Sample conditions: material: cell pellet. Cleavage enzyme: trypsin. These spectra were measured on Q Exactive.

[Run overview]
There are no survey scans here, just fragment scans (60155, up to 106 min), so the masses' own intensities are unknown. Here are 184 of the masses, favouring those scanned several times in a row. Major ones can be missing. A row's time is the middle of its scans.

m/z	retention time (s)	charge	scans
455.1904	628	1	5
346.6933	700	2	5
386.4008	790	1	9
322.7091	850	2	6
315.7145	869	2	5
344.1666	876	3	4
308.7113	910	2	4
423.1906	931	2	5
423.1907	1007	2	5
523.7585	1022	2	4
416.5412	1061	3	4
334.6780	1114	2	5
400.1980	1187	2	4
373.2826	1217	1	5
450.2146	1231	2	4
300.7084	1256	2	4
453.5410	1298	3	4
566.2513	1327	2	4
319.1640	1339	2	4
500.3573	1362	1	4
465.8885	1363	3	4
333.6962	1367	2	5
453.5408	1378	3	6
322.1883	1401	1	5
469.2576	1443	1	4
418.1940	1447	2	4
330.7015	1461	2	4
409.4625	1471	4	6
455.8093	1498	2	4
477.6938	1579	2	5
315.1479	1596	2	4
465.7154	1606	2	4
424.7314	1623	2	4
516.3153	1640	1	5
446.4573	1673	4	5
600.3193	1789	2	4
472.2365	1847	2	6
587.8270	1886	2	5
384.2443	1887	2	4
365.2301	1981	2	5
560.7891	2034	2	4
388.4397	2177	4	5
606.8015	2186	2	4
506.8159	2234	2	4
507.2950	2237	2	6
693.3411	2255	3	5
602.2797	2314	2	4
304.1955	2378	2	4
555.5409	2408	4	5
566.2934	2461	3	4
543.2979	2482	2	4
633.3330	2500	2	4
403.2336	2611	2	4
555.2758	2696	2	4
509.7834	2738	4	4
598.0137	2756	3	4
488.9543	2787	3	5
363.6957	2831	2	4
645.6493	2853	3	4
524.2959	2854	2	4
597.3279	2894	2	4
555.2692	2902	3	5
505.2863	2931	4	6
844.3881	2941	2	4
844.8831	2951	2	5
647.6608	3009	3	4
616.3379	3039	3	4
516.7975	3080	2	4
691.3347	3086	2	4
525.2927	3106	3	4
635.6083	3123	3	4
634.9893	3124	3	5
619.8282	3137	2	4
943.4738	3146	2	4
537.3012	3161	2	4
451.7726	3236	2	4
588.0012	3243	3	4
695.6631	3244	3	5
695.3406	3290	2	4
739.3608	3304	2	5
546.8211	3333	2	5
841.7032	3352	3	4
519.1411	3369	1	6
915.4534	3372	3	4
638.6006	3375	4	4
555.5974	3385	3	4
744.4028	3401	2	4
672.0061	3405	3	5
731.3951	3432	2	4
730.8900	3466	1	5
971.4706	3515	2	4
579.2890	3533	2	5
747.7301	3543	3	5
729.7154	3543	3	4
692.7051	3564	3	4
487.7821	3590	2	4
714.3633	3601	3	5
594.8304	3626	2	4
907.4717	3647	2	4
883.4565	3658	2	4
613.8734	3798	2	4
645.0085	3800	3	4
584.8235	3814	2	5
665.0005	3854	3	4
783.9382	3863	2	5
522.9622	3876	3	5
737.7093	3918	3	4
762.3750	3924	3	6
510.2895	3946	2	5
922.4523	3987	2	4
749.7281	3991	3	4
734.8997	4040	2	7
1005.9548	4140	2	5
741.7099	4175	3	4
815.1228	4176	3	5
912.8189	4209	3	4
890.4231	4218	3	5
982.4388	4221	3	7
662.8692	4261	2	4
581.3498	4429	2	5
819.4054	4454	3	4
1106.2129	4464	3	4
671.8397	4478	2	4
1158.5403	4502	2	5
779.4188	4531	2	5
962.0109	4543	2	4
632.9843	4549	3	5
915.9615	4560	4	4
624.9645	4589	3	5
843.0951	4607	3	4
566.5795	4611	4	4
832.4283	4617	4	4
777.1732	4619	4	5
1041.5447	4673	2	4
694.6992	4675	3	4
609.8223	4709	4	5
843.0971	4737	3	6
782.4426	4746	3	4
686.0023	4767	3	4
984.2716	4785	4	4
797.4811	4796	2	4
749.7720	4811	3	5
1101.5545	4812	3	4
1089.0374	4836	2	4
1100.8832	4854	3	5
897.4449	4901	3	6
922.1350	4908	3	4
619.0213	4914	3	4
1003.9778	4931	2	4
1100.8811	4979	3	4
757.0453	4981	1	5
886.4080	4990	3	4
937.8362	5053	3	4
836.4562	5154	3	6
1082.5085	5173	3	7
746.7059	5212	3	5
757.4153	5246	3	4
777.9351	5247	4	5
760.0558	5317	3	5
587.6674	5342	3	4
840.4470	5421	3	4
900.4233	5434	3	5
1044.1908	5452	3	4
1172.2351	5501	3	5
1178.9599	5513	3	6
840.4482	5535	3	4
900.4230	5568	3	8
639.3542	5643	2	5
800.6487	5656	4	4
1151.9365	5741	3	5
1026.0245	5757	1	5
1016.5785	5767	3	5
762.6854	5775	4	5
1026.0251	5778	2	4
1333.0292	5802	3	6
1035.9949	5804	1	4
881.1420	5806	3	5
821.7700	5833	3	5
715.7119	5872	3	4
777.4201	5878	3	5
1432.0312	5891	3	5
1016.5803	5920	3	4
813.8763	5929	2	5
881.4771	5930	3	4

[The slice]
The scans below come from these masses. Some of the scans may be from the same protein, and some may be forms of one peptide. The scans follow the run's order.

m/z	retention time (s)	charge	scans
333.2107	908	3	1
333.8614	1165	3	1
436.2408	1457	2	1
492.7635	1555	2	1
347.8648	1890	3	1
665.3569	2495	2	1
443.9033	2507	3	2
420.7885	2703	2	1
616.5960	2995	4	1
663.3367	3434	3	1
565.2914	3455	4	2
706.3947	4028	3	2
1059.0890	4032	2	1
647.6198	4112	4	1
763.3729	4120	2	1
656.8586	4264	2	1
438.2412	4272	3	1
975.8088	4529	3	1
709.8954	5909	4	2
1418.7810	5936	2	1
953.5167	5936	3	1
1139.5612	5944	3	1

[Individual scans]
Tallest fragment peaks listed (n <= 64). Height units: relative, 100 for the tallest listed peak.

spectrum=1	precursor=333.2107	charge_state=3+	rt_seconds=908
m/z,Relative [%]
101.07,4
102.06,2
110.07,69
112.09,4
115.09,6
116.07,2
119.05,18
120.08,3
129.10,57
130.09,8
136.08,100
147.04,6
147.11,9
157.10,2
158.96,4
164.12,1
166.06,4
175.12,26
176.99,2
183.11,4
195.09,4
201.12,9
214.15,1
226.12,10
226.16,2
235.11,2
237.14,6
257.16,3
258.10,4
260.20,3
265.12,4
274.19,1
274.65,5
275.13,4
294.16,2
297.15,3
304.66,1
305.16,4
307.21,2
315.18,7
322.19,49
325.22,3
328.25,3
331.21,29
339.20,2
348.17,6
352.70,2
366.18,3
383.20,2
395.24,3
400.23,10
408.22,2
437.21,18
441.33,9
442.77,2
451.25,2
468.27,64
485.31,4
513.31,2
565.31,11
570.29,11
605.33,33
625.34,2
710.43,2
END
Top candidate: LKRDPQIK, probable
Protein: DegT/DnrJ/EryC1/StrS aminotransferase family protein (spsC, A0A0B7GWZ4, Treponema phagedenis)
Ion assignments: 101.07 [imm(Q)] | 112.09 [imm(R-NH3)] | 129.10 [y1-H2O+] | 130.09 [y1-NH3+] | 147.11 [y1+] | 257.16 [b4++] | 260.20 [y2+] | 442.77 [y7++] | 485.31 [y4+] | 513.31 [b4+]

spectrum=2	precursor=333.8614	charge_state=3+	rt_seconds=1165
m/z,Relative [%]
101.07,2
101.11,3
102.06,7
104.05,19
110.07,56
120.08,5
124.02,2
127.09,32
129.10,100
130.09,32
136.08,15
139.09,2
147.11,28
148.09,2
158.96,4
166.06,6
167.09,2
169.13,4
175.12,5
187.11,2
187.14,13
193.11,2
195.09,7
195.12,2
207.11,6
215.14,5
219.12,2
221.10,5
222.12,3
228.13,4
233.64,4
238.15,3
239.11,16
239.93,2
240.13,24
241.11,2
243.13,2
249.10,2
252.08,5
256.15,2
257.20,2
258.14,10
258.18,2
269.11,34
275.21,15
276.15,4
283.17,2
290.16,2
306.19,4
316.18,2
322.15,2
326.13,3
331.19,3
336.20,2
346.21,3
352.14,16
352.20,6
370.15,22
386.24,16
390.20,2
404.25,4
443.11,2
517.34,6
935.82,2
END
Top candidate: MHTILEKK, secure
Protein: Sulfide dehydrogenase subunit beta (sudB, A0A0B7GTU7, Treponema phagedenis)
Ion assignments: 101.11 [imm(K)] | 102.06 [imm(E)] | 104.05 [imm(M)] | 110.07 [imm(H)] | 129.10 [y1-H2O+] | 130.09 [y1-NH3+] | 147.11 [y1+] | 187.14 [int(TI-CO)] | 215.14 [int(TI)] | 221.10 [int(HT-H2O)] | 239.11 [int(HT)] | 240.13 [int(EK-H2O)] | 241.11 [a2+] | 243.13 [int(LE)] | 257.20 [y2-H2O+] | 258.14 [int(EK)] | 258.18 [y2-NH3+] | 269.11 [b2+] | 275.21 [y2+] | 352.14 [b3-H2O+] | 352.20 [int(HTI)] | 370.15 [b3+] | 386.24 [y3-H2O+] | 404.25 [y3+] | 517.34 [y4+]

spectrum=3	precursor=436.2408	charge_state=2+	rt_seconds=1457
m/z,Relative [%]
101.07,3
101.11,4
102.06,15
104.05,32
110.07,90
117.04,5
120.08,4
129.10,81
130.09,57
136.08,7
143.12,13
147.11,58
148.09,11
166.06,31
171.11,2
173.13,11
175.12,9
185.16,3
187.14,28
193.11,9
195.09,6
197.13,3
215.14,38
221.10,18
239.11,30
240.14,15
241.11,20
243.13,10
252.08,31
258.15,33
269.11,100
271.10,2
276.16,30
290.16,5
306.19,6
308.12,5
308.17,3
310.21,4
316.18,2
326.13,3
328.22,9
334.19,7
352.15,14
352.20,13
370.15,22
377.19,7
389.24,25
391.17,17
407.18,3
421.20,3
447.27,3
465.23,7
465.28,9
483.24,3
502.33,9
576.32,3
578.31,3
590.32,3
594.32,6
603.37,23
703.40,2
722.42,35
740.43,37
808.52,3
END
Relative to scan 2, this peptide measures about 128.10 Da lighter. The peaks in common include that scan's b2+, b3+ and y1+. Shifted by that mass: scan 2's y3+ to 276.16 (y2+ here), y4+ to 389.24 (y3+ here).
Top candidate: MHTILEK, secure
Protein: Sulfide dehydrogenase subunit beta (sudB, A0A0B7GTU7, Treponema phagedenis)
Ion assignments: 101.11 [imm(K)] | 102.06 [imm(E)] | 104.05 [imm(M)] | 110.07 [imm(H)] | 129.10 [y1-H2O+] | 130.09 [y1-NH3+] | 147.11 [y1+] | 187.14 [int(TI-CO)] | 197.13 [int(TI-H2O)] | 215.14 [int(TI)] | 221.10 [int(HT-H2O)] | 239.11 [int(HT)] | 241.11 [a2+] | 243.13 [int(LE)] | 258.15 [y2-H2O+] | 269.11 [b2+] | 276.16 [y2+] | 310.21 [int(TIL-H2O)] | 328.22 [int(TIL)] | 334.19 [int(HTI-H2O)] | 352.15 [b3-H2O+] | 352.20 [int(HTI)] | 370.15 [b3+] | 389.24 [y3+] | 465.23 [b4-H2O+] | 465.28 [int(HTIL)] | 483.24 [b4+] | 502.33 [y4+] | 578.31 [b5-H2O+] | 603.37 [y5+] | 722.42 [y6-H2O+] | 740.43 [y6+]

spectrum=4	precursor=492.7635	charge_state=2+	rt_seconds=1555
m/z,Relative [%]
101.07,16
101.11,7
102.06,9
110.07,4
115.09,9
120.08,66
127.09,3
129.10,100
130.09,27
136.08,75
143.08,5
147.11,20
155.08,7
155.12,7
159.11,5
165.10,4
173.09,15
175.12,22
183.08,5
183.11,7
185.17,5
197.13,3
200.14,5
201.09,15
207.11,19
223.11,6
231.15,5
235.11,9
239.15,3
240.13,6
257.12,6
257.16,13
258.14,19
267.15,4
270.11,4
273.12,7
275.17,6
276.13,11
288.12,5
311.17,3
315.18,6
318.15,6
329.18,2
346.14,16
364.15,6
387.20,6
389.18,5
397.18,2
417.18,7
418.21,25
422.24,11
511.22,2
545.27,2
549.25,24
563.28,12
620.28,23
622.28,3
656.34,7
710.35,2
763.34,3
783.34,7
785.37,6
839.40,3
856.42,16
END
Top candidate: KAESFFQK, secure
Protein: DegT/DnrJ/EryC1/StrS aminotransferase family protein (spsC, A0A0B7GWZ4, Treponema phagedenis)
Ion assignments: 101.07 [imm(Q)] | 101.11 [a1+] | 102.06 [imm(E)] | 120.08 [imm(F)] | 129.10 [y1-H2O+] | 130.09 [y1-NH3+] | 147.11 [y1+] | 183.11 [b2-NH3+] | 200.14 [b2+] | 257.16 [y2-H2O+] | 258.14 [y2-NH3+] | 270.11 [int(AES-H2O)] | 275.17 [y2+] | 288.12 [int(AES)] | 311.17 [b3-H2O+] | 329.18 [b3+] | 422.24 [y3+] | 511.22 [int(ESFF)] | 545.27 [b5-H2O+] | 563.28 [b5+] | 656.34 [y5+] | 710.35 [b6+] | 785.37 [y6+] | 839.40 [y7-NH3+] | 856.42 [y7+]
Probable co-eluting peptide: EAYAMGADR/2 at m/z 492.22, with 175.12 [y1+] | 201.09 [b2+] | 364.15 [b3+] | 418.21 [y4+] | 549.25 [y5+] | 620.28 [y6+] | 783.34 [y7+]

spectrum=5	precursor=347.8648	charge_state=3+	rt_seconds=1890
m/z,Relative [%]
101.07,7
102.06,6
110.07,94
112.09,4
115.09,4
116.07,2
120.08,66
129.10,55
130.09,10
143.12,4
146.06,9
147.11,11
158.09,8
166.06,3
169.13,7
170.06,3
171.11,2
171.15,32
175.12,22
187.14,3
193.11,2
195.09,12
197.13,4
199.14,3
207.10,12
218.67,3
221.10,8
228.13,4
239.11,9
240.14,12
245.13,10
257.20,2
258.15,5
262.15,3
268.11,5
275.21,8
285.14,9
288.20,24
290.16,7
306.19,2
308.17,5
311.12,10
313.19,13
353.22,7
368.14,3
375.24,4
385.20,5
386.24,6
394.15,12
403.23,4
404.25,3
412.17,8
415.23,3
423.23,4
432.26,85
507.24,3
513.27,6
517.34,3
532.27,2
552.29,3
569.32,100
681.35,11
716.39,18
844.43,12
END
Relative to scan 2, the neutral mass is about 42.01 Da heavier. The peaks in common include that scan's y1+, y2+, y3+ and y4+. Shifted by that mass: scan 2's b2+ to 311.12, b3+ to 412.17.
Top candidate: (+42.01)-MHTILEKK, secure
Protein: Sulfide dehydrogenase subunit beta (sudB, A0A0B7GTU7, Treponema phagedenis)
Ion assignments: 102.06 [imm(E)] | 110.07 [imm(H)] | 129.10 [y1-H2O+] | 130.09 [y1-NH3+] | 146.06 [a1+] | 147.11 [y1+] | 257.20 [y2-H2O+] | 275.21 [y2+] | 311.12 [b2+] | 386.24 [y3-H2O+] | 394.15 [b3-H2O+] | 404.25 [y3+] | 412.17 [b3+] | 507.24 [b4-H2O+] | 517.34 [y4+]
Probable co-eluting peptide: VVGAFHGLSR/3 at m/z 348.20, with 175.12 [y1+] | 199.14 [b2+] | 262.15 [y2+] | 375.24 [y3+] | 432.26 [y4+] | 569.32 [y5+] | 716.39 [y6+]

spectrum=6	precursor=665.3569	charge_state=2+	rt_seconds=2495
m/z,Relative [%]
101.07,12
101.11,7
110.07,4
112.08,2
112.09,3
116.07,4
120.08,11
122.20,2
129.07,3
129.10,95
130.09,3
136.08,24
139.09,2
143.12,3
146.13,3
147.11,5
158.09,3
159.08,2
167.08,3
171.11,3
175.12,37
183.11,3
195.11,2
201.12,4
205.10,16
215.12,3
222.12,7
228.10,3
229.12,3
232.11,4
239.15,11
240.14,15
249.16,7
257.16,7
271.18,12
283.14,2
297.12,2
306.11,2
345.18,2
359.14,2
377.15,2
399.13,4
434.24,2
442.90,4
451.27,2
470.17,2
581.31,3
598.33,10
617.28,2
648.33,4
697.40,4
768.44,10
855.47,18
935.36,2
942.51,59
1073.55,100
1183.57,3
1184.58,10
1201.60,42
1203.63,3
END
Top candidate: KQMSSAVFYLR, secure
Protein: Sulfide dehydrogenase subunit beta (sudB, A0A0B7GTU7, Treponema phagedenis)
Ion assignments: 101.07 [imm(Q)] | 101.11 [a1+] | 112.09 [imm(R-NH3)] | 120.08 [imm(F)] | 136.08 [imm(Y)] | 143.12 [int(AV-CO)] | 158.09 [y1-NH3+] | 159.08 [int(SA)] | 171.11 [int(AV)] | 175.12 [y1+] | 239.15 [b2-H2O+] | 240.14 [b2-NH3+] | 257.16 [b2+] | 271.18 [y2-NH3+] | 306.11 [int(MSS)] | 345.18 [int(SSAV)] | 434.24 [y3-NH3+] | 451.27 [y3+] | 581.31 [y4-NH3+] | 598.33 [y4+] | 697.40 [y5+] | 768.44 [y6+] | 855.47 [y7+] | 942.51 [y8+] | 1073.55 [y9+] | 1184.58 [y10-NH3+] | 1201.60 [y10+]

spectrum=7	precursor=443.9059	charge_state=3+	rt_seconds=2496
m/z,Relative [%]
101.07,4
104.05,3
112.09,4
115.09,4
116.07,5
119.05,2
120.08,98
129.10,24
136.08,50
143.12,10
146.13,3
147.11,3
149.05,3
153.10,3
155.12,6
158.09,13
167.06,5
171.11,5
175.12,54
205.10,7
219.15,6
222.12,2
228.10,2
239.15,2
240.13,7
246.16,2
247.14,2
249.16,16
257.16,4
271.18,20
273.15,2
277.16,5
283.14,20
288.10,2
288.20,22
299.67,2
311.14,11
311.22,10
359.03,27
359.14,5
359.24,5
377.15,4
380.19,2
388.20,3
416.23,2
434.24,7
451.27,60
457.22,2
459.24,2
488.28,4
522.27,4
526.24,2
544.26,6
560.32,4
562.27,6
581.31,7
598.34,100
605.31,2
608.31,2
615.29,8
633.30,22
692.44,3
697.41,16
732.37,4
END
The same neutral mass as scan 6, at another charge and at about the same time. Recurring here: scan 6's b2+, y1+, y3+, y4+ and y5+.
Top candidate: KQMSSAVFYLR, secure
Protein: Sulfide dehydrogenase subunit beta (sudB, A0A0B7GTU7, Treponema phagedenis)
Ion assignments: 101.07 [imm(Q)] | 104.05 [imm(M)] | 112.09 [imm(R-NH3)] | 120.08 [imm(F)] | 136.08 [imm(Y)] | 143.12 [int(AV-CO)] | 158.09 [y1-NH3+] | 171.11 [int(AV)] | 175.12 [y1+] | 219.15 [int(VF-CO)] | 239.15 [b2-H2O+] | 240.13 [b2-NH3+] | 247.14 [int(VF)] | 249.16 [int(YL-CO)] | 257.16 [b2+] | 271.18 [y2-NH3+] | 277.16 [int(YL)] | 283.14 [int(FY-CO)] | 288.20 [y2+] | 299.67 [y4++] | 311.14 [int(FY)] | 377.15 [int(MSSA)] | 388.20 [b3+] | 434.24 [y3-NH3+] | 451.27 [y3+] | 457.22 [b4-H2O+] | 544.26 [b5-H2O+] | 562.27 [b5+] | 581.31 [y4-NH3+] | 598.34 [y4+] | 605.31 [a6+] | 615.29 [b6-H2O+] | 633.30 [b6+] | 697.41 [y5+] | 732.37 [b7+]

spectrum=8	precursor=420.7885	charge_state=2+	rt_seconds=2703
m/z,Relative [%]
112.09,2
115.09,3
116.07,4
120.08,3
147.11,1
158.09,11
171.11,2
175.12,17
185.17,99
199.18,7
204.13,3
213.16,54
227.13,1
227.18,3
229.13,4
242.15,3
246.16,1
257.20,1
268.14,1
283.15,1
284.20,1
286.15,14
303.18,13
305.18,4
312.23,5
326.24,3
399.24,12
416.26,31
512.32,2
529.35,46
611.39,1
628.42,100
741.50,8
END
Top candidate: VIVILGAR, secure
Protein: Sulfide dehydrogenase subunit beta (sudB, A0A0B7GTU7, Treponema phagedenis)
Ion assignments: 112.09 [imm(R-NH3)] | 158.09 [y1-NH3+] | 171.11 [int(LG)] | 175.12 [y1+] | 185.17 [a2+] | 199.18 [int(IL-CO)] | 213.16 [b2+] | 227.18 [int(IL)] | 229.13 [y2-NH3+] | 242.15 [int(LGA)] | 246.16 [y2+] | 284.20 [int(ILG)] | 286.15 [y3-NH3+] | 303.18 [y3+] | 312.23 [b3+] | 326.24 [int(IVI)] | 399.24 [y4-NH3+] | 416.26 [y4+] | 512.32 [y5-NH3+] | 529.35 [y5+] | 611.39 [y6-NH3+] | 628.42 [y6+] | 741.50 [y7+]

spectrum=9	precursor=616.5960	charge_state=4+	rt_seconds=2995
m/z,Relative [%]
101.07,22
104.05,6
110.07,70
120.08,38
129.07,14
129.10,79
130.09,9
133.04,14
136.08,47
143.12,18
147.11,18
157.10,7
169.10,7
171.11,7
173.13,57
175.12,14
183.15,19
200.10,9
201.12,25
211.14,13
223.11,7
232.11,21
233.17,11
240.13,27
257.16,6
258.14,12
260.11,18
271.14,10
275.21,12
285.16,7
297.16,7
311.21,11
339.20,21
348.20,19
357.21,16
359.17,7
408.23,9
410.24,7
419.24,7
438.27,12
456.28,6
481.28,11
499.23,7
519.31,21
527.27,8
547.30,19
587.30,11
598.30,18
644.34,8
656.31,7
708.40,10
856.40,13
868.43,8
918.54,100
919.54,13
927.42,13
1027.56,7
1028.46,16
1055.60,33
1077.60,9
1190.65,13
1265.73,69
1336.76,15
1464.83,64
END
Top candidate: VGTVVC(+57.02)VGGGIGAAPLHPIAQAYKK, secure
Protein: Sulfide dehydrogenase subunit beta (sudB, A0A0B7GTU7, Treponema phagedenis)
Ion assignments: 101.07 [imm(Q)] | 110.07 [imm(H)] | 129.07 [int(GA)] | 129.10 [a2+] | 130.09 [y1-NH3+] | 133.04 [imm(C(cam))] | 136.08 [imm(Y)] | 143.12 [int(GI-CO)] | 147.11 [y1+] | 157.10 [b2+] | 169.10 [int(AP)] | 171.11 [int(GI)] | 173.13 [int(TV-CO)] | 183.15 [int(PL-CO)] | 200.10 [int(AQ)] | 201.12 [int(TV)] | 211.14 [int(PL)] | 232.11 [int(VC(+57.02)-CO)] | 240.13 [b3-H2O+] | 258.14 [b3+] | 260.11 [int(VC(+57.02))] | 271.14 [int(AQA)] | 275.21 [y2+] | 285.16 [int(GGGI)] | 297.16 [int(GAAP)] | 339.20 [b4-H2O+] | 348.20 [int(PLH)] | 357.21 [b4+] | 359.17 [int(VVC(+57.02))] | 410.24 [int(PIAQ)] | 419.24 [int(APLH)] | 438.27 [y3+] | 456.28 [b5+] | 481.28 [int(PIAQA)] | 598.30 [b6-H2O+] | 644.34 [int(PIAQAY)] | 708.40 [y6+] | 868.43 [b10-H2O+] | 918.54 [y8+] | 1055.60 [y9+] | 1265.73 [y11+] | 1336.76 [y12+] | 1464.83 [y14+]

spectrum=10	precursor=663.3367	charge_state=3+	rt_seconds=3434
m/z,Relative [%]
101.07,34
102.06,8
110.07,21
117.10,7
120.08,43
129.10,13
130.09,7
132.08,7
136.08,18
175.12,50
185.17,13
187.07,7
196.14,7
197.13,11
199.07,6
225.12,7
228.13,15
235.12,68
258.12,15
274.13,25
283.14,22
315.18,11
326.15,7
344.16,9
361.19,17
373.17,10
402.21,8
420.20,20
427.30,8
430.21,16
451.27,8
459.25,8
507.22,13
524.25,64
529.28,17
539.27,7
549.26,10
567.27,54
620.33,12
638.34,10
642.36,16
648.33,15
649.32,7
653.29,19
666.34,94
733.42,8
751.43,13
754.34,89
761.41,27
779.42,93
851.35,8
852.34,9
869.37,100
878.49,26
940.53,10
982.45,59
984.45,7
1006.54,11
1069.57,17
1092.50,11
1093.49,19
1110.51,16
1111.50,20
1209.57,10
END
Top candidate: HPGQFVLVQLDTEYGER, secure
Protein: Sulfide dehydrogenase subunit beta (sudB, A0A0B7GTU7, Treponema phagedenis)
Ion assignments: 102.06 [imm(E)] | 110.07 [imm(H)] | 120.08 [imm(F)] | 136.08 [imm(Y)] | 175.12 [y1+] | 187.07 [int(GE)] | 228.13 [int(VQ)] | 235.12 [b2+] | 274.13 [b3-H2O+] | 283.14 [int(PGQ)] | 344.16 [y3-NH3+] | 361.19 [y3+] | 420.20 [b4+] | 430.21 [int(PGQF)] | 507.22 [y4-NH3+] | 524.25 [y4+] | 529.28 [int(PGQFV)] | 539.27 [a5+] | 549.26 [b5-H2O+] | 567.27 [b5+] | 638.34 [a6+] | 642.36 [int(PGQFVL)] | 648.33 [b6-H2O+] | 653.29 [y5+] | 666.34 [b6+] | 751.43 [a7+] | 754.34 [y6+] | 761.41 [b7-H2O+] | 779.42 [b7+] | 851.35 [y7-H2O+] | 852.34 [y7-NH3+] | 869.37 [y7+] | 878.49 [b8+] | 982.45 [y8+] | 1006.54 [b9+] | 1092.50 [y9-H2O+] | 1093.49 [y9-NH3+] | 1110.51 [y9+] | 1209.57 [y10+]

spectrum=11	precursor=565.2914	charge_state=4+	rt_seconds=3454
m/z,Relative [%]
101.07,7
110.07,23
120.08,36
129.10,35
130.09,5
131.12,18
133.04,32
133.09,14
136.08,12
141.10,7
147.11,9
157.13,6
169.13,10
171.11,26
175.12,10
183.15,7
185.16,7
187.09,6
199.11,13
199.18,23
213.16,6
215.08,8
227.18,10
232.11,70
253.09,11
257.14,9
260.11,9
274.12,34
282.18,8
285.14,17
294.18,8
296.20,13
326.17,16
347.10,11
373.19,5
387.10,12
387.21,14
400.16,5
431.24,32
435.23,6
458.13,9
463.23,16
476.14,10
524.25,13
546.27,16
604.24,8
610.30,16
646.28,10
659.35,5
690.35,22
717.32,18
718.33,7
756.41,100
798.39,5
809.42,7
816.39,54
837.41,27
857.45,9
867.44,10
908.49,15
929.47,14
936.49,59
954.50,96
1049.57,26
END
Relative to scan 10, this peptide measures about 270.15 Da heavier. The peaks in common include that scan's y1+ and y4+. Shifted by that mass: that scan's b4+ to 690.35 (b6+ here), b5+ to 837.41 (b7+ here), b6+ to 936.49 (b8+ here), b7+ to 1049.57 (b9+ here).
Top candidate: NRHPGQFVLVQLDTEYGER, probable
Protein: Sulfide dehydrogenase subunit beta (sudB, A0A0B7GTU7, Treponema phagedenis)
Ion assignments: 101.07 [imm(Q)] | 110.07 [imm(H)] | 120.08 [imm(F)] | 136.08 [imm(Y)] | 175.12 [y1+] | 524.25 [y4+] | 690.35 [b6+] | 809.42 [a7+] | 837.41 [b7+] | 908.49 [a8+] | 936.49 [b8+] | 1049.57 [b9+]
Probable co-eluting peptide: IKEC(+57.02)DAVIIC(+57.02)VPTPLDHFK/4 at m/z 564.55, with 147.11 [y1+] | 294.18 [y2+] | 431.24 [y3+] | 546.27 [y4+] | 659.35 [y5+] | 756.41 [y6+] | 816.39 [b7+] | 954.50 [y8+]

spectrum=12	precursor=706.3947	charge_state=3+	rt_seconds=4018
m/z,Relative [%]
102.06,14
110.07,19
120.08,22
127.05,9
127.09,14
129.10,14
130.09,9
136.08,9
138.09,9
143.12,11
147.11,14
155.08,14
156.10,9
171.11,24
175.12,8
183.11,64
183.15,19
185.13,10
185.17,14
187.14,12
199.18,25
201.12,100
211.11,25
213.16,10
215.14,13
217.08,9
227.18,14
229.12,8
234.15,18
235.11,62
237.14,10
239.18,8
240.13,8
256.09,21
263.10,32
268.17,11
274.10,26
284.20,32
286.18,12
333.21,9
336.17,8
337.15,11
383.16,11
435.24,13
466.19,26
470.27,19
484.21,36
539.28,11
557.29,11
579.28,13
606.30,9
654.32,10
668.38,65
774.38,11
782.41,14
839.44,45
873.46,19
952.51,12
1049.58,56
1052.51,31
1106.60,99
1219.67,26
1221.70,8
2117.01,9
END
Top candidate: EVGDTIAVILGPLGNPTHVSK, secure
Protein: Sulfide dehydrogenase subunit beta (sudB, A0A0B7GTU7, Treponema phagedenis)
Ion assignments: 102.06 [a1+] | 110.07 [imm(H)] | 127.09 [int(GP-CO)] | 129.10 [y1-H2O+] | 130.09 [y1-NH3+] | 143.12 [int(AV-CO)] | 147.11 [y1+] | 155.08 [int(GP)] | 171.11 [int(AV)] | 185.13 [int(IA)] | 185.17 [int(VI-CO)] | 187.14 [int(TI-CO)] | 199.18 [int(IL-CO)] | 201.12 [a2+] | 211.11 [b2-H2O+] | 213.16 [int(VI)] | 215.14 [int(TI)] | 217.08 [int(DT)] | 227.18 [int(IL)] | 229.12 [b2+] | 234.15 [y2+] | 237.14 [int(HV)] | 256.09 [int(GDT-H2O)] | 268.17 [int(LGP)] | 274.10 [int(GDT)] | 284.20 [int(IAV)] | 286.18 [int(TIA)] | 333.21 [y3+] | 336.17 [int(PTH)] | 383.16 [b4-H2O+] | 435.24 [int(PTHV)] | 470.27 [y4+] | 484.21 [b5-H2O+] | 668.38 [y6+] | 782.41 [y7+] | 839.44 [y8+] | 952.51 [y9+] | 1049.58 [y10+] | 1106.60 [y11+] | 1219.67 [y12+]

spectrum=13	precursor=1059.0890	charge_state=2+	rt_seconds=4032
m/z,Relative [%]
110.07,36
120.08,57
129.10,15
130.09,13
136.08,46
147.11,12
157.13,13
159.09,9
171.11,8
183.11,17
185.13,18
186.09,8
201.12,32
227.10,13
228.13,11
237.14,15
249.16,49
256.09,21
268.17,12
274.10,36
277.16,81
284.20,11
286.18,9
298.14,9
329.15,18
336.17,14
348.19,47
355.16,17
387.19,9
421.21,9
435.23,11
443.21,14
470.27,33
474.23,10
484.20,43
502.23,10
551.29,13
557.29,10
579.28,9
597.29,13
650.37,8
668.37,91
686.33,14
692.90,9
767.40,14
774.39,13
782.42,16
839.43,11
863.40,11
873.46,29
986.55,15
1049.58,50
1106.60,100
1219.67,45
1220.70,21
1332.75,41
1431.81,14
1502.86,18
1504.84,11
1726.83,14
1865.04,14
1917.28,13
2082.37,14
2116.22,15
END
The same neutral mass as scan 12, in a different charge state and at about the same time. The peaks in common include that scan's y1+, y4+, y6+, y7+, y8+, y10+, y11+ and y12+.
Top candidate: EVGDTIAVILGPLGNPTHVSK, secure
Protein: Sulfide dehydrogenase subunit beta (sudB, A0A0B7GTU7, Treponema phagedenis)
Ion assignments: 110.07 [imm(H)] | 129.10 [y1-H2O+] | 130.09 [y1-NH3+] | 147.11 [y1+] | 157.13 [int(IA-CO)] | 171.11 [int(AV)] | 185.13 [int(IA)] | 201.12 [a2+] | 237.14 [int(HV)] | 256.09 [int(GDT-H2O)] | 268.17 [int(LGP)] | 274.10 [int(GDT)] | 284.20 [int(IAV)] | 286.18 [int(TIA)] | 336.17 [int(PTH)] | 387.19 [int(GDTI)] | 435.23 [int(PTHV)] | 470.27 [y4+] | 484.20 [b5-H2O+] | 597.29 [b6-H2O+] | 650.37 [y6-H2O+] | 668.37 [y6+] | 686.33 [b7+] | 767.40 [b8-H2O+] | 782.42 [y7+] | 839.43 [y8+] | 1049.58 [y10+] | 1106.60 [y11+] | 1219.67 [y12+] | 1332.75 [y13+] | 1431.81 [y14+] | 1502.86 [y15+]

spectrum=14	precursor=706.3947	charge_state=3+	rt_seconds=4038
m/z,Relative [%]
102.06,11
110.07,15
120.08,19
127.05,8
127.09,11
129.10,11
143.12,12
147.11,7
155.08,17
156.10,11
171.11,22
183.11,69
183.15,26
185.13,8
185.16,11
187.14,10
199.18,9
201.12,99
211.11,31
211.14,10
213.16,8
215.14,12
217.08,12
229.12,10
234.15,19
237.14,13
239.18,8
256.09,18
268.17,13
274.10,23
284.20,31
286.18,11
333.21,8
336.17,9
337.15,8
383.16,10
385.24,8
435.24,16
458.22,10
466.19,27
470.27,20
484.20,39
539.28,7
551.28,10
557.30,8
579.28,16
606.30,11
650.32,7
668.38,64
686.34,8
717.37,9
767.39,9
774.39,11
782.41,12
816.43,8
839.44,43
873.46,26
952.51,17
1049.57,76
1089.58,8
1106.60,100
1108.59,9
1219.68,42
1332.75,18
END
The same precursor as scan 12 and at about the same time. The peaks in common include that scan's y4+, y6+, y7+, y8+, y9+, y10+, y11+ and y12+.
Top candidate: EVGDTIAVILGPLGNPTHVSK, secure
Protein: Sulfide dehydrogenase subunit beta (sudB, A0A0B7GTU7, Treponema phagedenis)
Ion assignments: 102.06 [a1+] | 110.07 [imm(H)] | 127.09 [int(GP-CO)] | 129.10 [y1-H2O+] | 143.12 [int(AV-CO)] | 147.11 [y1+] | 155.08 [int(GP)] | 171.11 [int(AV)] | 183.15 [int(PL-CO)] | 185.13 [int(IA)] | 185.16 [int(VI-CO)] | 187.14 [int(TI-CO)] | 201.12 [a2+] | 211.11 [b2-H2O+] | 211.14 [int(PL)] | 213.16 [int(VI)] | 215.14 [int(TI)] | 217.08 [int(DT)] | 229.12 [b2+] | 234.15 [y2+] | 237.14 [int(HV)] | 256.09 [int(GDT-H2O)] | 268.17 [int(LGP)] | 274.10 [int(GDT)] | 284.20 [int(IAV)] | 286.18 [int(TIA)] | 333.21 [y3+] | 336.17 [int(PTH)] | 383.16 [b4-H2O+] | 385.24 [int(TIAV)] | 435.24 [int(PTHV)] | 470.27 [y4+] | 484.20 [b5-H2O+] | 668.38 [y6+] | 686.34 [b7+] | 767.39 [b8-H2O+] | 782.41 [y7+] | 839.44 [y8+] | 952.51 [y9+] | 1049.57 [y10+] | 1089.58 [y11-NH3+] | 1106.60 [y11+] | 1219.68 [y12+] | 1332.75 [y13+]

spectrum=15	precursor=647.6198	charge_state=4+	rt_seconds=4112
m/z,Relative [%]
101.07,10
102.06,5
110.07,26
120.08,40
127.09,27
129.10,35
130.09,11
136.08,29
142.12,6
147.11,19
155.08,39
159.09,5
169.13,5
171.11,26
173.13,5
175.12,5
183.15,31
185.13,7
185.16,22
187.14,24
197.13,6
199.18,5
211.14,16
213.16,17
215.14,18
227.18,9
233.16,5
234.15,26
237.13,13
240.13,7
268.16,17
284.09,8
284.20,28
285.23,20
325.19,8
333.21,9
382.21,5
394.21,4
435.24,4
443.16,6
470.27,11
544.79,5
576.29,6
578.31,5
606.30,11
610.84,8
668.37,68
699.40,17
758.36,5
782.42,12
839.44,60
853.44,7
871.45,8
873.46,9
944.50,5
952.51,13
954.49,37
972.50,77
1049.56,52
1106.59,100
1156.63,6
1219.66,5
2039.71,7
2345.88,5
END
Relative to scan 13, this peptide measures about 470.29 Da heavier. Recurring here: scan 13's y1+, y4+, y6+, y7+, y8+, y10+, y11+ and y12+. Shifted by that mass: that scan's b7+ to 1156.63 (b11+ here).
Top candidate: LTQKEVGDTIAVILGPLGNPTHVSK, secure
Protein: Sulfide dehydrogenase subunit beta (sudB, A0A0B7GTU7, Treponema phagedenis)
Ion assignments: 101.07 [imm(Q)] | 102.06 [imm(E)] | 110.07 [imm(H)] | 127.09 [int(GP-CO)] | 129.10 [y1-H2O+] | 130.09 [y1-NH3+] | 147.11 [y1+] | 155.08 [int(GP)] | 171.11 [int(AV)] | 183.15 [int(PL-CO)] | 185.13 [int(IA)] | 185.16 [int(VI-CO)] | 187.14 [a2+] | 197.13 [b2-H2O+] | 199.18 [int(IL-CO)] | 211.14 [int(PL)] | 213.16 [int(VI)] | 215.14 [b2+] | 227.18 [int(IL)] | 234.15 [y2+] | 237.13 [int(HV)] | 268.16 [int(LGP)] | 284.20 [int(IAV)] | 325.19 [b3-H2O+] | 333.21 [y3+] | 382.21 [int(PLGN)] | 435.24 [int(PTHV)] | 470.27 [y4+] | 544.79 [y11-H2O++] | 668.37 [y6+] | 699.40 [b6+] | 782.42 [y7+] | 839.44 [y8+] | 853.44 [b8-H2O+] | 871.45 [b8+] | 952.51 [y9+] | 954.49 [b9-H2O+] | 972.50 [b9+] | 1049.56 [y10+] | 1106.59 [y11+] | 1156.63 [b11+] | 1219.66 [y12+]

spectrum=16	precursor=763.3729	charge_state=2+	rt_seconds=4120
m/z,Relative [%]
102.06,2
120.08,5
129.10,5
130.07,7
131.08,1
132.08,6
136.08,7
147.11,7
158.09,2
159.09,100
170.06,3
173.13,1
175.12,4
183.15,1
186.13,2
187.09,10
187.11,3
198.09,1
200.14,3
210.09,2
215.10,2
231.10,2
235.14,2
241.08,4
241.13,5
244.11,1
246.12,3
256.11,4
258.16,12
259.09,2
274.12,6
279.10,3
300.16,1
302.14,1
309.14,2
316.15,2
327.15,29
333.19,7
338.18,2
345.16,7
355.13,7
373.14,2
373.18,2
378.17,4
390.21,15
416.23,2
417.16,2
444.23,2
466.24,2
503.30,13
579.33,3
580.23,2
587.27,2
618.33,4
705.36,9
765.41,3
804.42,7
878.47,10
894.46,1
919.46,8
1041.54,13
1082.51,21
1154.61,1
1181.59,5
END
Top candidate: ASWVYDVSDLGWK, secure
Protein: DegT/DnrJ/EryC1/StrS aminotransferase family protein (spsC, A0A0B7GWZ4, Treponema phagedenis)
Ion assignments: 129.10 [y1-H2O+] | 131.08 [a2+] | 136.08 [imm(Y)] | 147.11 [y1+] | 159.09 [imm(W)] | 187.11 [int(VS)] | 215.10 [int(DV)] | 244.11 [int(GW)] | 246.12 [int(SW-CO)] | 256.11 [int(SW-H2O)] | 274.12 [int(SW)] | 279.10 [int(YD)] | 302.14 [int(DVS)] | 316.15 [int(SDL)] | 327.15 [b3-H2O+] | 333.19 [y2+] | 345.16 [b3+] | 378.17 [int(VYD)] | 390.21 [y3+] | 416.23 [a4+] | 417.16 [int(DVSD)] | 444.23 [b4+] | 503.30 [y4+] | 618.33 [y5+] | 705.36 [y6+] | 804.42 [y7+] | 919.46 [y8+] | 1082.51 [y9+] | 1181.59 [y10+]

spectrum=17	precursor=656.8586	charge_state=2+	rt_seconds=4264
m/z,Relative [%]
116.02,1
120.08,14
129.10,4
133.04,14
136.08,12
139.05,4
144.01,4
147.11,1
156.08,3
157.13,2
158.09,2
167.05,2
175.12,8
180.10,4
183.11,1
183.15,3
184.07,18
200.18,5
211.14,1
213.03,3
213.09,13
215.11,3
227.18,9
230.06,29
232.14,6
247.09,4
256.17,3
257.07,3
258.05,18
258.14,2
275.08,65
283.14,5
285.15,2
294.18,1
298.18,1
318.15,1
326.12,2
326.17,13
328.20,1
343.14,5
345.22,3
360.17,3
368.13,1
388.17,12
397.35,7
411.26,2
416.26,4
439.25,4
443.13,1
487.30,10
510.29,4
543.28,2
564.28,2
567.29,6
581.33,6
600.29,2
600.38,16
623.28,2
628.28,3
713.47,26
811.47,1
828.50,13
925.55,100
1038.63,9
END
Top candidate: C(+57.02)NLPDILAAIGR, secure
Protein: DegT/DnrJ/EryC1/StrS aminotransferase family protein (spsC, A0A0B7GWZ4, Treponema phagedenis)
Ion assignments: 133.04 [a1+] | 158.09 [y1-NH3+] | 175.12 [y1+] | 183.15 [int(LP-CO)] | 211.14 [int(LP)] | 213.09 [int(PD)] | 215.11 [y2-NH3+] | 227.18 [int(IL)] | 232.14 [y2+] | 247.09 [a2+] | 256.17 [int(LAA)] | 257.07 [b2-H2O+] | 258.05 [b2-NH3+] | 275.08 [b2+] | 326.17 [int(LPD)] | 328.20 [y3-NH3+] | 345.22 [y3+] | 360.17 [a3+] | 388.17 [b3+] | 416.26 [y4+] | 439.25 [int(LPDI)] | 487.30 [y5+] | 510.29 [int(PDILA)] | 581.33 [int(PDILAA)] | 600.38 [y6+] | 713.47 [y7+] | 811.47 [y8-NH3+] | 828.50 [y8+] | 925.55 [y9+] | 1038.63 [y10+]

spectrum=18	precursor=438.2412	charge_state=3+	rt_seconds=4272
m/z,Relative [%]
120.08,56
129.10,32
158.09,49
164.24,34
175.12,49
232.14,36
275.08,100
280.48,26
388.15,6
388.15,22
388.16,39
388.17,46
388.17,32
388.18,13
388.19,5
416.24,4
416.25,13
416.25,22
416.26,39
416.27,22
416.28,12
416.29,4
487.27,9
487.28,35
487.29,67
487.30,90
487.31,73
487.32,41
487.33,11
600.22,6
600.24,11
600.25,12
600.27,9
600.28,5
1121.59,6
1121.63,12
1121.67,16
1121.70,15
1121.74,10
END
The same neutral mass as scan 17, at another charge and at about the same time. The peaks in common include that scan's b2+, b3+, y1+, y2+, y4+ and y5+.
Top candidate: C(+57.02)NLPDILAAIGR, secure
Protein: DegT/DnrJ/EryC1/StrS aminotransferase family protein (spsC, A0A0B7GWZ4, Treponema phagedenis)
Ion assignments: 158.09 [y1-NH3+] | 175.12 [y1+] | 232.14 [y2+] | 275.08 [b2+] | 388.17 [b3+] | 416.26 [y4+] | 487.30 [y5+] | 600.25 [b5+]

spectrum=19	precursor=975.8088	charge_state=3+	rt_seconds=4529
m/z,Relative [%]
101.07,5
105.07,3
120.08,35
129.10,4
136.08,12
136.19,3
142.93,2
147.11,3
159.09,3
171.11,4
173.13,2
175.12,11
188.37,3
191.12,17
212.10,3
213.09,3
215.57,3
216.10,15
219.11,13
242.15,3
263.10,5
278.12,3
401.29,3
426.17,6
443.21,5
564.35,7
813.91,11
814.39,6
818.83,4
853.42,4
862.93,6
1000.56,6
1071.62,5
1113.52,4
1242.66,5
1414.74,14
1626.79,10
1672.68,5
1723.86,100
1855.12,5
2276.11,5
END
Top candidate: AFSQYDFLQTPPDGDGNAWHLYLLR selected as M+1, probable
Protein: DegT/DnrJ/EryC1/StrS aminotransferase family protein (spsC, A0A0B7GWZ4, Treponema phagedenis)
Ion assignments: 101.07 [imm(Q)] | 120.08 [imm(F)] | 136.08 [imm(Y)] | 159.09 [imm(W)] | 175.12 [y1+] | 191.12 [a2+] | 213.09 [int(PD)] | 216.10 [int(SQ)] | 219.11 [b2+] | 242.15 [int(LQ)] | 263.10 [int(DF)] | 401.29 [y3+] | 426.17 [int(YDF)] | 564.35 [y4+] | 813.91 [y14++] | 853.42 [y15-H2O++] | 1000.56 [y7+] | 1071.62 [y8+] | 1242.66 [y10+] | 1414.74 [y12+] | 1626.79 [y14+] | 1723.86 [y15+]

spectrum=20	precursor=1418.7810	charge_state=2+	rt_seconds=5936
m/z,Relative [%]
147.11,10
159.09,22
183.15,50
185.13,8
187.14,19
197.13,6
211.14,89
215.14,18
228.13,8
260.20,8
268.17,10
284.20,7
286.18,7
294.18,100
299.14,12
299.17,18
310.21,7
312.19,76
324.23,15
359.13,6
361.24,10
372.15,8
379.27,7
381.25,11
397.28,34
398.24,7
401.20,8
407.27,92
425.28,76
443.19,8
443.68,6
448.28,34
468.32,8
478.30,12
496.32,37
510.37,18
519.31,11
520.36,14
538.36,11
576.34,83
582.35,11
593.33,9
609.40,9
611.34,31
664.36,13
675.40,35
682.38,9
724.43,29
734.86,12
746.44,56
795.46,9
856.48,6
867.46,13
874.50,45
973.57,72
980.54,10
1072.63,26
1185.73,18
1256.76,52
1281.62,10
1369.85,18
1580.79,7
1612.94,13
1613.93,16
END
Top candidate: IPLTIADANAEDGWIALVVQAVGASTIK, secure
Protein: Sulfide dehydrogenase subunit beta (sudB, A0A0B7GTU7, Treponema phagedenis)
Ion assignments: 147.11 [y1+] | 159.09 [imm(W)] | 183.15 [a2+] | 185.13 [int(IA)] | 187.14 [int(LT-CO)] | 197.13 [int(LT-H2O)] | 211.14 [b2+] | 215.14 [int(LT)] | 228.13 [int(VQ)] | 260.20 [y2+] | 268.17 [int(TIA-H2O)] | 284.20 [int(ALV)] | 286.18 [int(TIA)] | 294.18 [int(PLT-H2O)] | 299.17 [int(VQA)] | 312.19 [int(PLT)] | 324.23 [b3+] | 359.13 [int(DGW)] | 361.24 [y3+] | 372.15 [int(ADAN)] | 397.28 [a4+] | 398.24 [int(VVQA)] | 401.20 [int(TIAD)] | 407.27 [b4-H2O+] | 425.28 [b4+] | 448.28 [y4+] | 496.32 [int(PLTIA)] | 510.37 [a5+] | 519.31 [y5+] | 520.36 [b5-H2O+] | 538.36 [b5+] | 576.34 [y6+] | 609.40 [b6+] | 611.34 [int(PLTIAD)] | 675.40 [y7+] | 724.43 [b7+] | 746.44 [y8+] | 795.46 [b8+] | 874.50 [y9+] | 973.57 [y10+] | 980.54 [b10+] | 1072.63 [y11+] | 1185.73 [y12+] | 1256.76 [y13+] | 1281.62 [b13+] | 1369.85 [y14+] | 1580.79 [b15+] | 1612.94 [y16+]

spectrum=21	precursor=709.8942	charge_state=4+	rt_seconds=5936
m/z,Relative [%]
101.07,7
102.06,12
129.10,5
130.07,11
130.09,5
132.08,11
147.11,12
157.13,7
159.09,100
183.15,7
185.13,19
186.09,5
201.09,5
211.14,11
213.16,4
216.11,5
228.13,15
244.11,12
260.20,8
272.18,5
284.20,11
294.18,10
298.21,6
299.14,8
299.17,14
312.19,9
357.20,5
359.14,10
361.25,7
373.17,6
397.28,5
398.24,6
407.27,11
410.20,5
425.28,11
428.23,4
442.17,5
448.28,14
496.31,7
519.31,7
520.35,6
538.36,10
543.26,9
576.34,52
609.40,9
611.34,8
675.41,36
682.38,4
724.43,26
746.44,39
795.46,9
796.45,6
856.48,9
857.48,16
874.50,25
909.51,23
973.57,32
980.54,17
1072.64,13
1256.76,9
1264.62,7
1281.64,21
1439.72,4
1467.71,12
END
Same neutral mass as scan 20, at another charge and at about the same time. Recurring here: scan 20's y5+, y6+, y7+, y8+, y9+, y10+, y11+ and y13+.
Top candidate: IPLTIADANAEDGWIALVVQAVGASTIK, secure
Protein: Sulfide dehydrogenase subunit beta (sudB, A0A0B7GTU7, Treponema phagedenis)
Ion assignments: 101.07 [imm(Q)] | 102.06 [imm(E)] | 129.10 [y1-H2O+] | 130.09 [y1-NH3+] | 147.11 [y1+] | 157.13 [int(IA-CO)] | 159.09 [imm(W)] | 183.15 [a2+] | 185.13 [int(IA)] | 186.09 [int(AN)] | 201.09 [int(AE)] | 211.14 [b2+] | 213.16 [int(LV)] | 216.11 [int(GW-CO)] | 228.13 [int(VQ)] | 244.11 [int(GW)] | 260.20 [y2+] | 284.20 [int(ALV)] | 294.18 [int(PLT-H2O)] | 298.21 [int(IAL)] | 299.17 [int(VQA)] | 312.19 [int(PLT)] | 357.20 [int(GWI)] | 359.14 [int(DGW)] | 361.25 [y3+] | 397.28 [a4+] | 398.24 [int(VVQA)] | 407.27 [b4-H2O+] | 425.28 [b4+] | 428.23 [int(GWIA)] | 448.28 [y4+] | 496.31 [int(PLTIA)] | 519.31 [y5+] | 520.35 [b5-H2O+] | 538.36 [b5+] | 576.34 [y6+] | 609.40 [b6+] | 611.34 [int(PLTIAD)] | 675.41 [y7+] | 724.43 [b7+] | 746.44 [y8+] | 795.46 [b8+] | 857.48 [y9-NH3+] | 874.50 [y9+] | 909.51 [b9+] | 973.57 [y10+] | 980.54 [b10+] | 1072.64 [y11+] | 1256.76 [y13+] | 1264.62 [b13-NH3+] | 1281.64 [b13+] | 1439.72 [a14+] | 1467.71 [b14+]

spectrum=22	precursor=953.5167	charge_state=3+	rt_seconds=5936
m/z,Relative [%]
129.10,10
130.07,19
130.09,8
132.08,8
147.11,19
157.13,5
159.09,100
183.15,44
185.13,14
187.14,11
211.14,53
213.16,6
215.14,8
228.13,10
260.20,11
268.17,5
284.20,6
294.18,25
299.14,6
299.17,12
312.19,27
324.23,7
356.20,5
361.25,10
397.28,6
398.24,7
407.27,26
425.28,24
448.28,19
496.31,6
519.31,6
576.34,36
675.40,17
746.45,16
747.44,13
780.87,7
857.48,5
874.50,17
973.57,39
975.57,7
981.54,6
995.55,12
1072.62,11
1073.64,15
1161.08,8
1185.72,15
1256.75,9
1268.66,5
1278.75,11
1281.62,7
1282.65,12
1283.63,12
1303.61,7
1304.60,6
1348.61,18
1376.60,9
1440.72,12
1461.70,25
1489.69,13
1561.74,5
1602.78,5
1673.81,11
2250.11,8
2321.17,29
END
Against scan 21, the neutral mass is about 21.98 Da heavier. Shared peaks include scan 21's y5+, y6+, y7+, y8+, y9+, y10+, y11+ and y13+. Moved by the same mass: scan 21's b13+ to 1303.61, b14+ to 1489.69.
Top candidate: IPLTIADANAEDGWIALVVQAVGASTIK with a sodium ion in place of a proton (+21.982 Da) (unlocalised), probable
Protein: Sulfide dehydrogenase subunit beta (sudB, A0A0B7GTU7, Treponema phagedenis)
Ion assignments: 129.10 [y1-H2O+] | 130.09 [y1-NH3+] | 147.11 [y1+] | 157.13 [int(IA-CO)] | 159.09 [imm(W)] | 183.15 [a2+] | 185.13 [int(IA)] | 187.14 [int(LT-CO)] | 211.14 [b2+] | 213.16 [int(LV)] | 215.14 [int(LT)] | 228.13 [int(VQ)] | 260.20 [y2+] | 284.20 [int(ALV)] | 294.18 [int(PLT-H2O)] | 299.17 [int(VQA)] | 312.19 [int(PLT)] | 324.23 [b3+] | 361.25 [y3+] | 397.28 [a4+] | 398.24 [int(VVQA)] | 407.27 [b4-H2O+] | 425.28 [b4+] | 448.28 [y4+] | 496.31 [int(PLTIA)] | 519.31 [y5+] | 576.34 [y6+] | 675.40 [y7+] | 746.45 [y8+] | 857.48 [y9-NH3+] | 874.50 [y9+] | 973.57 [y10+] | 1072.62 [y11+] | 1161.08 [y23++] | 1185.72 [y12+] | 1256.75 [y13+] | 1303.61 [b13+] | 1461.70 [a14+] | 1489.69 [b14+] | 1602.78 [b15+] | 1673.81 [b16+] | 2250.11 [y22+] | 2321.17 [y23+]

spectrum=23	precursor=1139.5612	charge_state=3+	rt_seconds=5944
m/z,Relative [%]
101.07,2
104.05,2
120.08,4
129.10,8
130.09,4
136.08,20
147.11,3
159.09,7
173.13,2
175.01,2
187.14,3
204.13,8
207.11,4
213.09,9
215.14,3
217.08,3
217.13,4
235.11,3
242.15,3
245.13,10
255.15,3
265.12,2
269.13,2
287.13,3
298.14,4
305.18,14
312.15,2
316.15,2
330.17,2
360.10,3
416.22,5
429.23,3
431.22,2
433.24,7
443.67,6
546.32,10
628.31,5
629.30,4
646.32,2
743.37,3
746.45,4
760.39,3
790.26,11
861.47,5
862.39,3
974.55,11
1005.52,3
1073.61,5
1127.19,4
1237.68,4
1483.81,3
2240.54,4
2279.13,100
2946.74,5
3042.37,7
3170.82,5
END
Top candidate: YANTITLPFWPDMSDEDIAYVIDTVIQTGK, probable
Protein: DegT/DnrJ/EryC1/StrS aminotransferase family protein (spsC, A0A0B7GWZ4, Treponema phagedenis)
Ion assignments: 101.07 [imm(Q)] | 104.05 [imm(M)] | 120.08 [imm(F)] | 129.10 [y1-H2O+] | 130.09 [y1-NH3+] | 136.08 [imm(Y)] | 147.11 [y1+] | 159.09 [imm(W)] | 204.13 [y2+] | 207.11 [a2+] | 235.11 [b2+] | 269.13 [int(ANT-H2O)] | 287.13 [int(ANT)] | 298.14 [int(DTV-H2O)] | 305.18 [y3+] | 312.15 [int(IDT-H2O)] | 316.15 [int(DTV)] | 330.17 [int(IDT)] | 360.10 [int(DED)] | 416.22 [y4-NH3+] | 429.23 [int(VIDT)] | 433.24 [y4+] | 546.32 [y5+] | 646.32 [b6-H2O+] | 746.45 [y7+] | 760.39 [b7-NH3+] | 861.47 [y8+] | 974.55 [y9+] | 1073.61 [y10+]

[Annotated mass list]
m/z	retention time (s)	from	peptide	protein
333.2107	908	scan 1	LKRDPQIK	spsC
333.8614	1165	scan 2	MHTILEKK	sudB
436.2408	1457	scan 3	MHTILEK	sudB
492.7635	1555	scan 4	KAESFFQK	spsC
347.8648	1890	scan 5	(+42.01)-MHTILEKK	sudB
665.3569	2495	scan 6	KQMSSAVFYLR	sudB
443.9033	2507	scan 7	KQMSSAVFYLR	sudB
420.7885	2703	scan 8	VIVILGAR	sudB
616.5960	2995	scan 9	VGTVVC(+57.02)VGGGIGAAPLHPIAQAYKK	sudB
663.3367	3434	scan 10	HPGQFVLVQLDTEYGER	sudB
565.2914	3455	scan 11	NRHPGQFVLVQLDTEYGER	sudB
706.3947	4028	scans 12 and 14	EVGDTIAVILGPLGNPTHVSK	sudB
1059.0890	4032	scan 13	EVGDTIAVILGPLGNPTHVSK	sudB
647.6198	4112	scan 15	LTQKEVGDTIAVILGPLGNPTHVSK	sudB
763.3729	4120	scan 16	ASWVYDVSDLGWK	spsC
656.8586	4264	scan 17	C(+57.02)NLPDILAAIGR	spsC
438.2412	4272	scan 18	C(+57.02)NLPDILAAIGR	spsC
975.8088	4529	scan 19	AFSQYDFLQTPPDGDGNAWHLYLLR selected as M+1	spsC
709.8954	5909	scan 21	IPLTIADANAEDGWIALVVQAVGASTIK	sudB
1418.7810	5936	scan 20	IPLTIADANAEDGWIALVVQAVGASTIK	sudB
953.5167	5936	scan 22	IPLTIADANAEDGWIALVVQAVGASTIK with a sodium ion in place of a proton (+21.982 Da); the site is not settled	sudB
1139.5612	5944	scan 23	YANTITLPFWPDMSDEDIAYVIDTVIQTGK	spsC

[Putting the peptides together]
- Scans 1, 4, 16, 17, 18, 19 and 23: 6 peptides of DegT/DnrJ/EryC1/StrS aminotransferase family protein (spsC, A0A0B7GWZ4, Treponema phagedenis). These scans cover residues 119-126, 228-252, 257-264, 275-299 and 354-383 of its 387 residues.
- Scans 2, 3, 5, 6, 7, 8, 9, 10, 11, 12, 13, 14, 15, 20, 21 and 22: 10 peptides of Sulfide dehydrogenase subunit beta (sudB, A0A0B7GTU7, Treponema phagedenis). These scans cover residues 1-18, 27-123 and 128-135 of its 277 residues.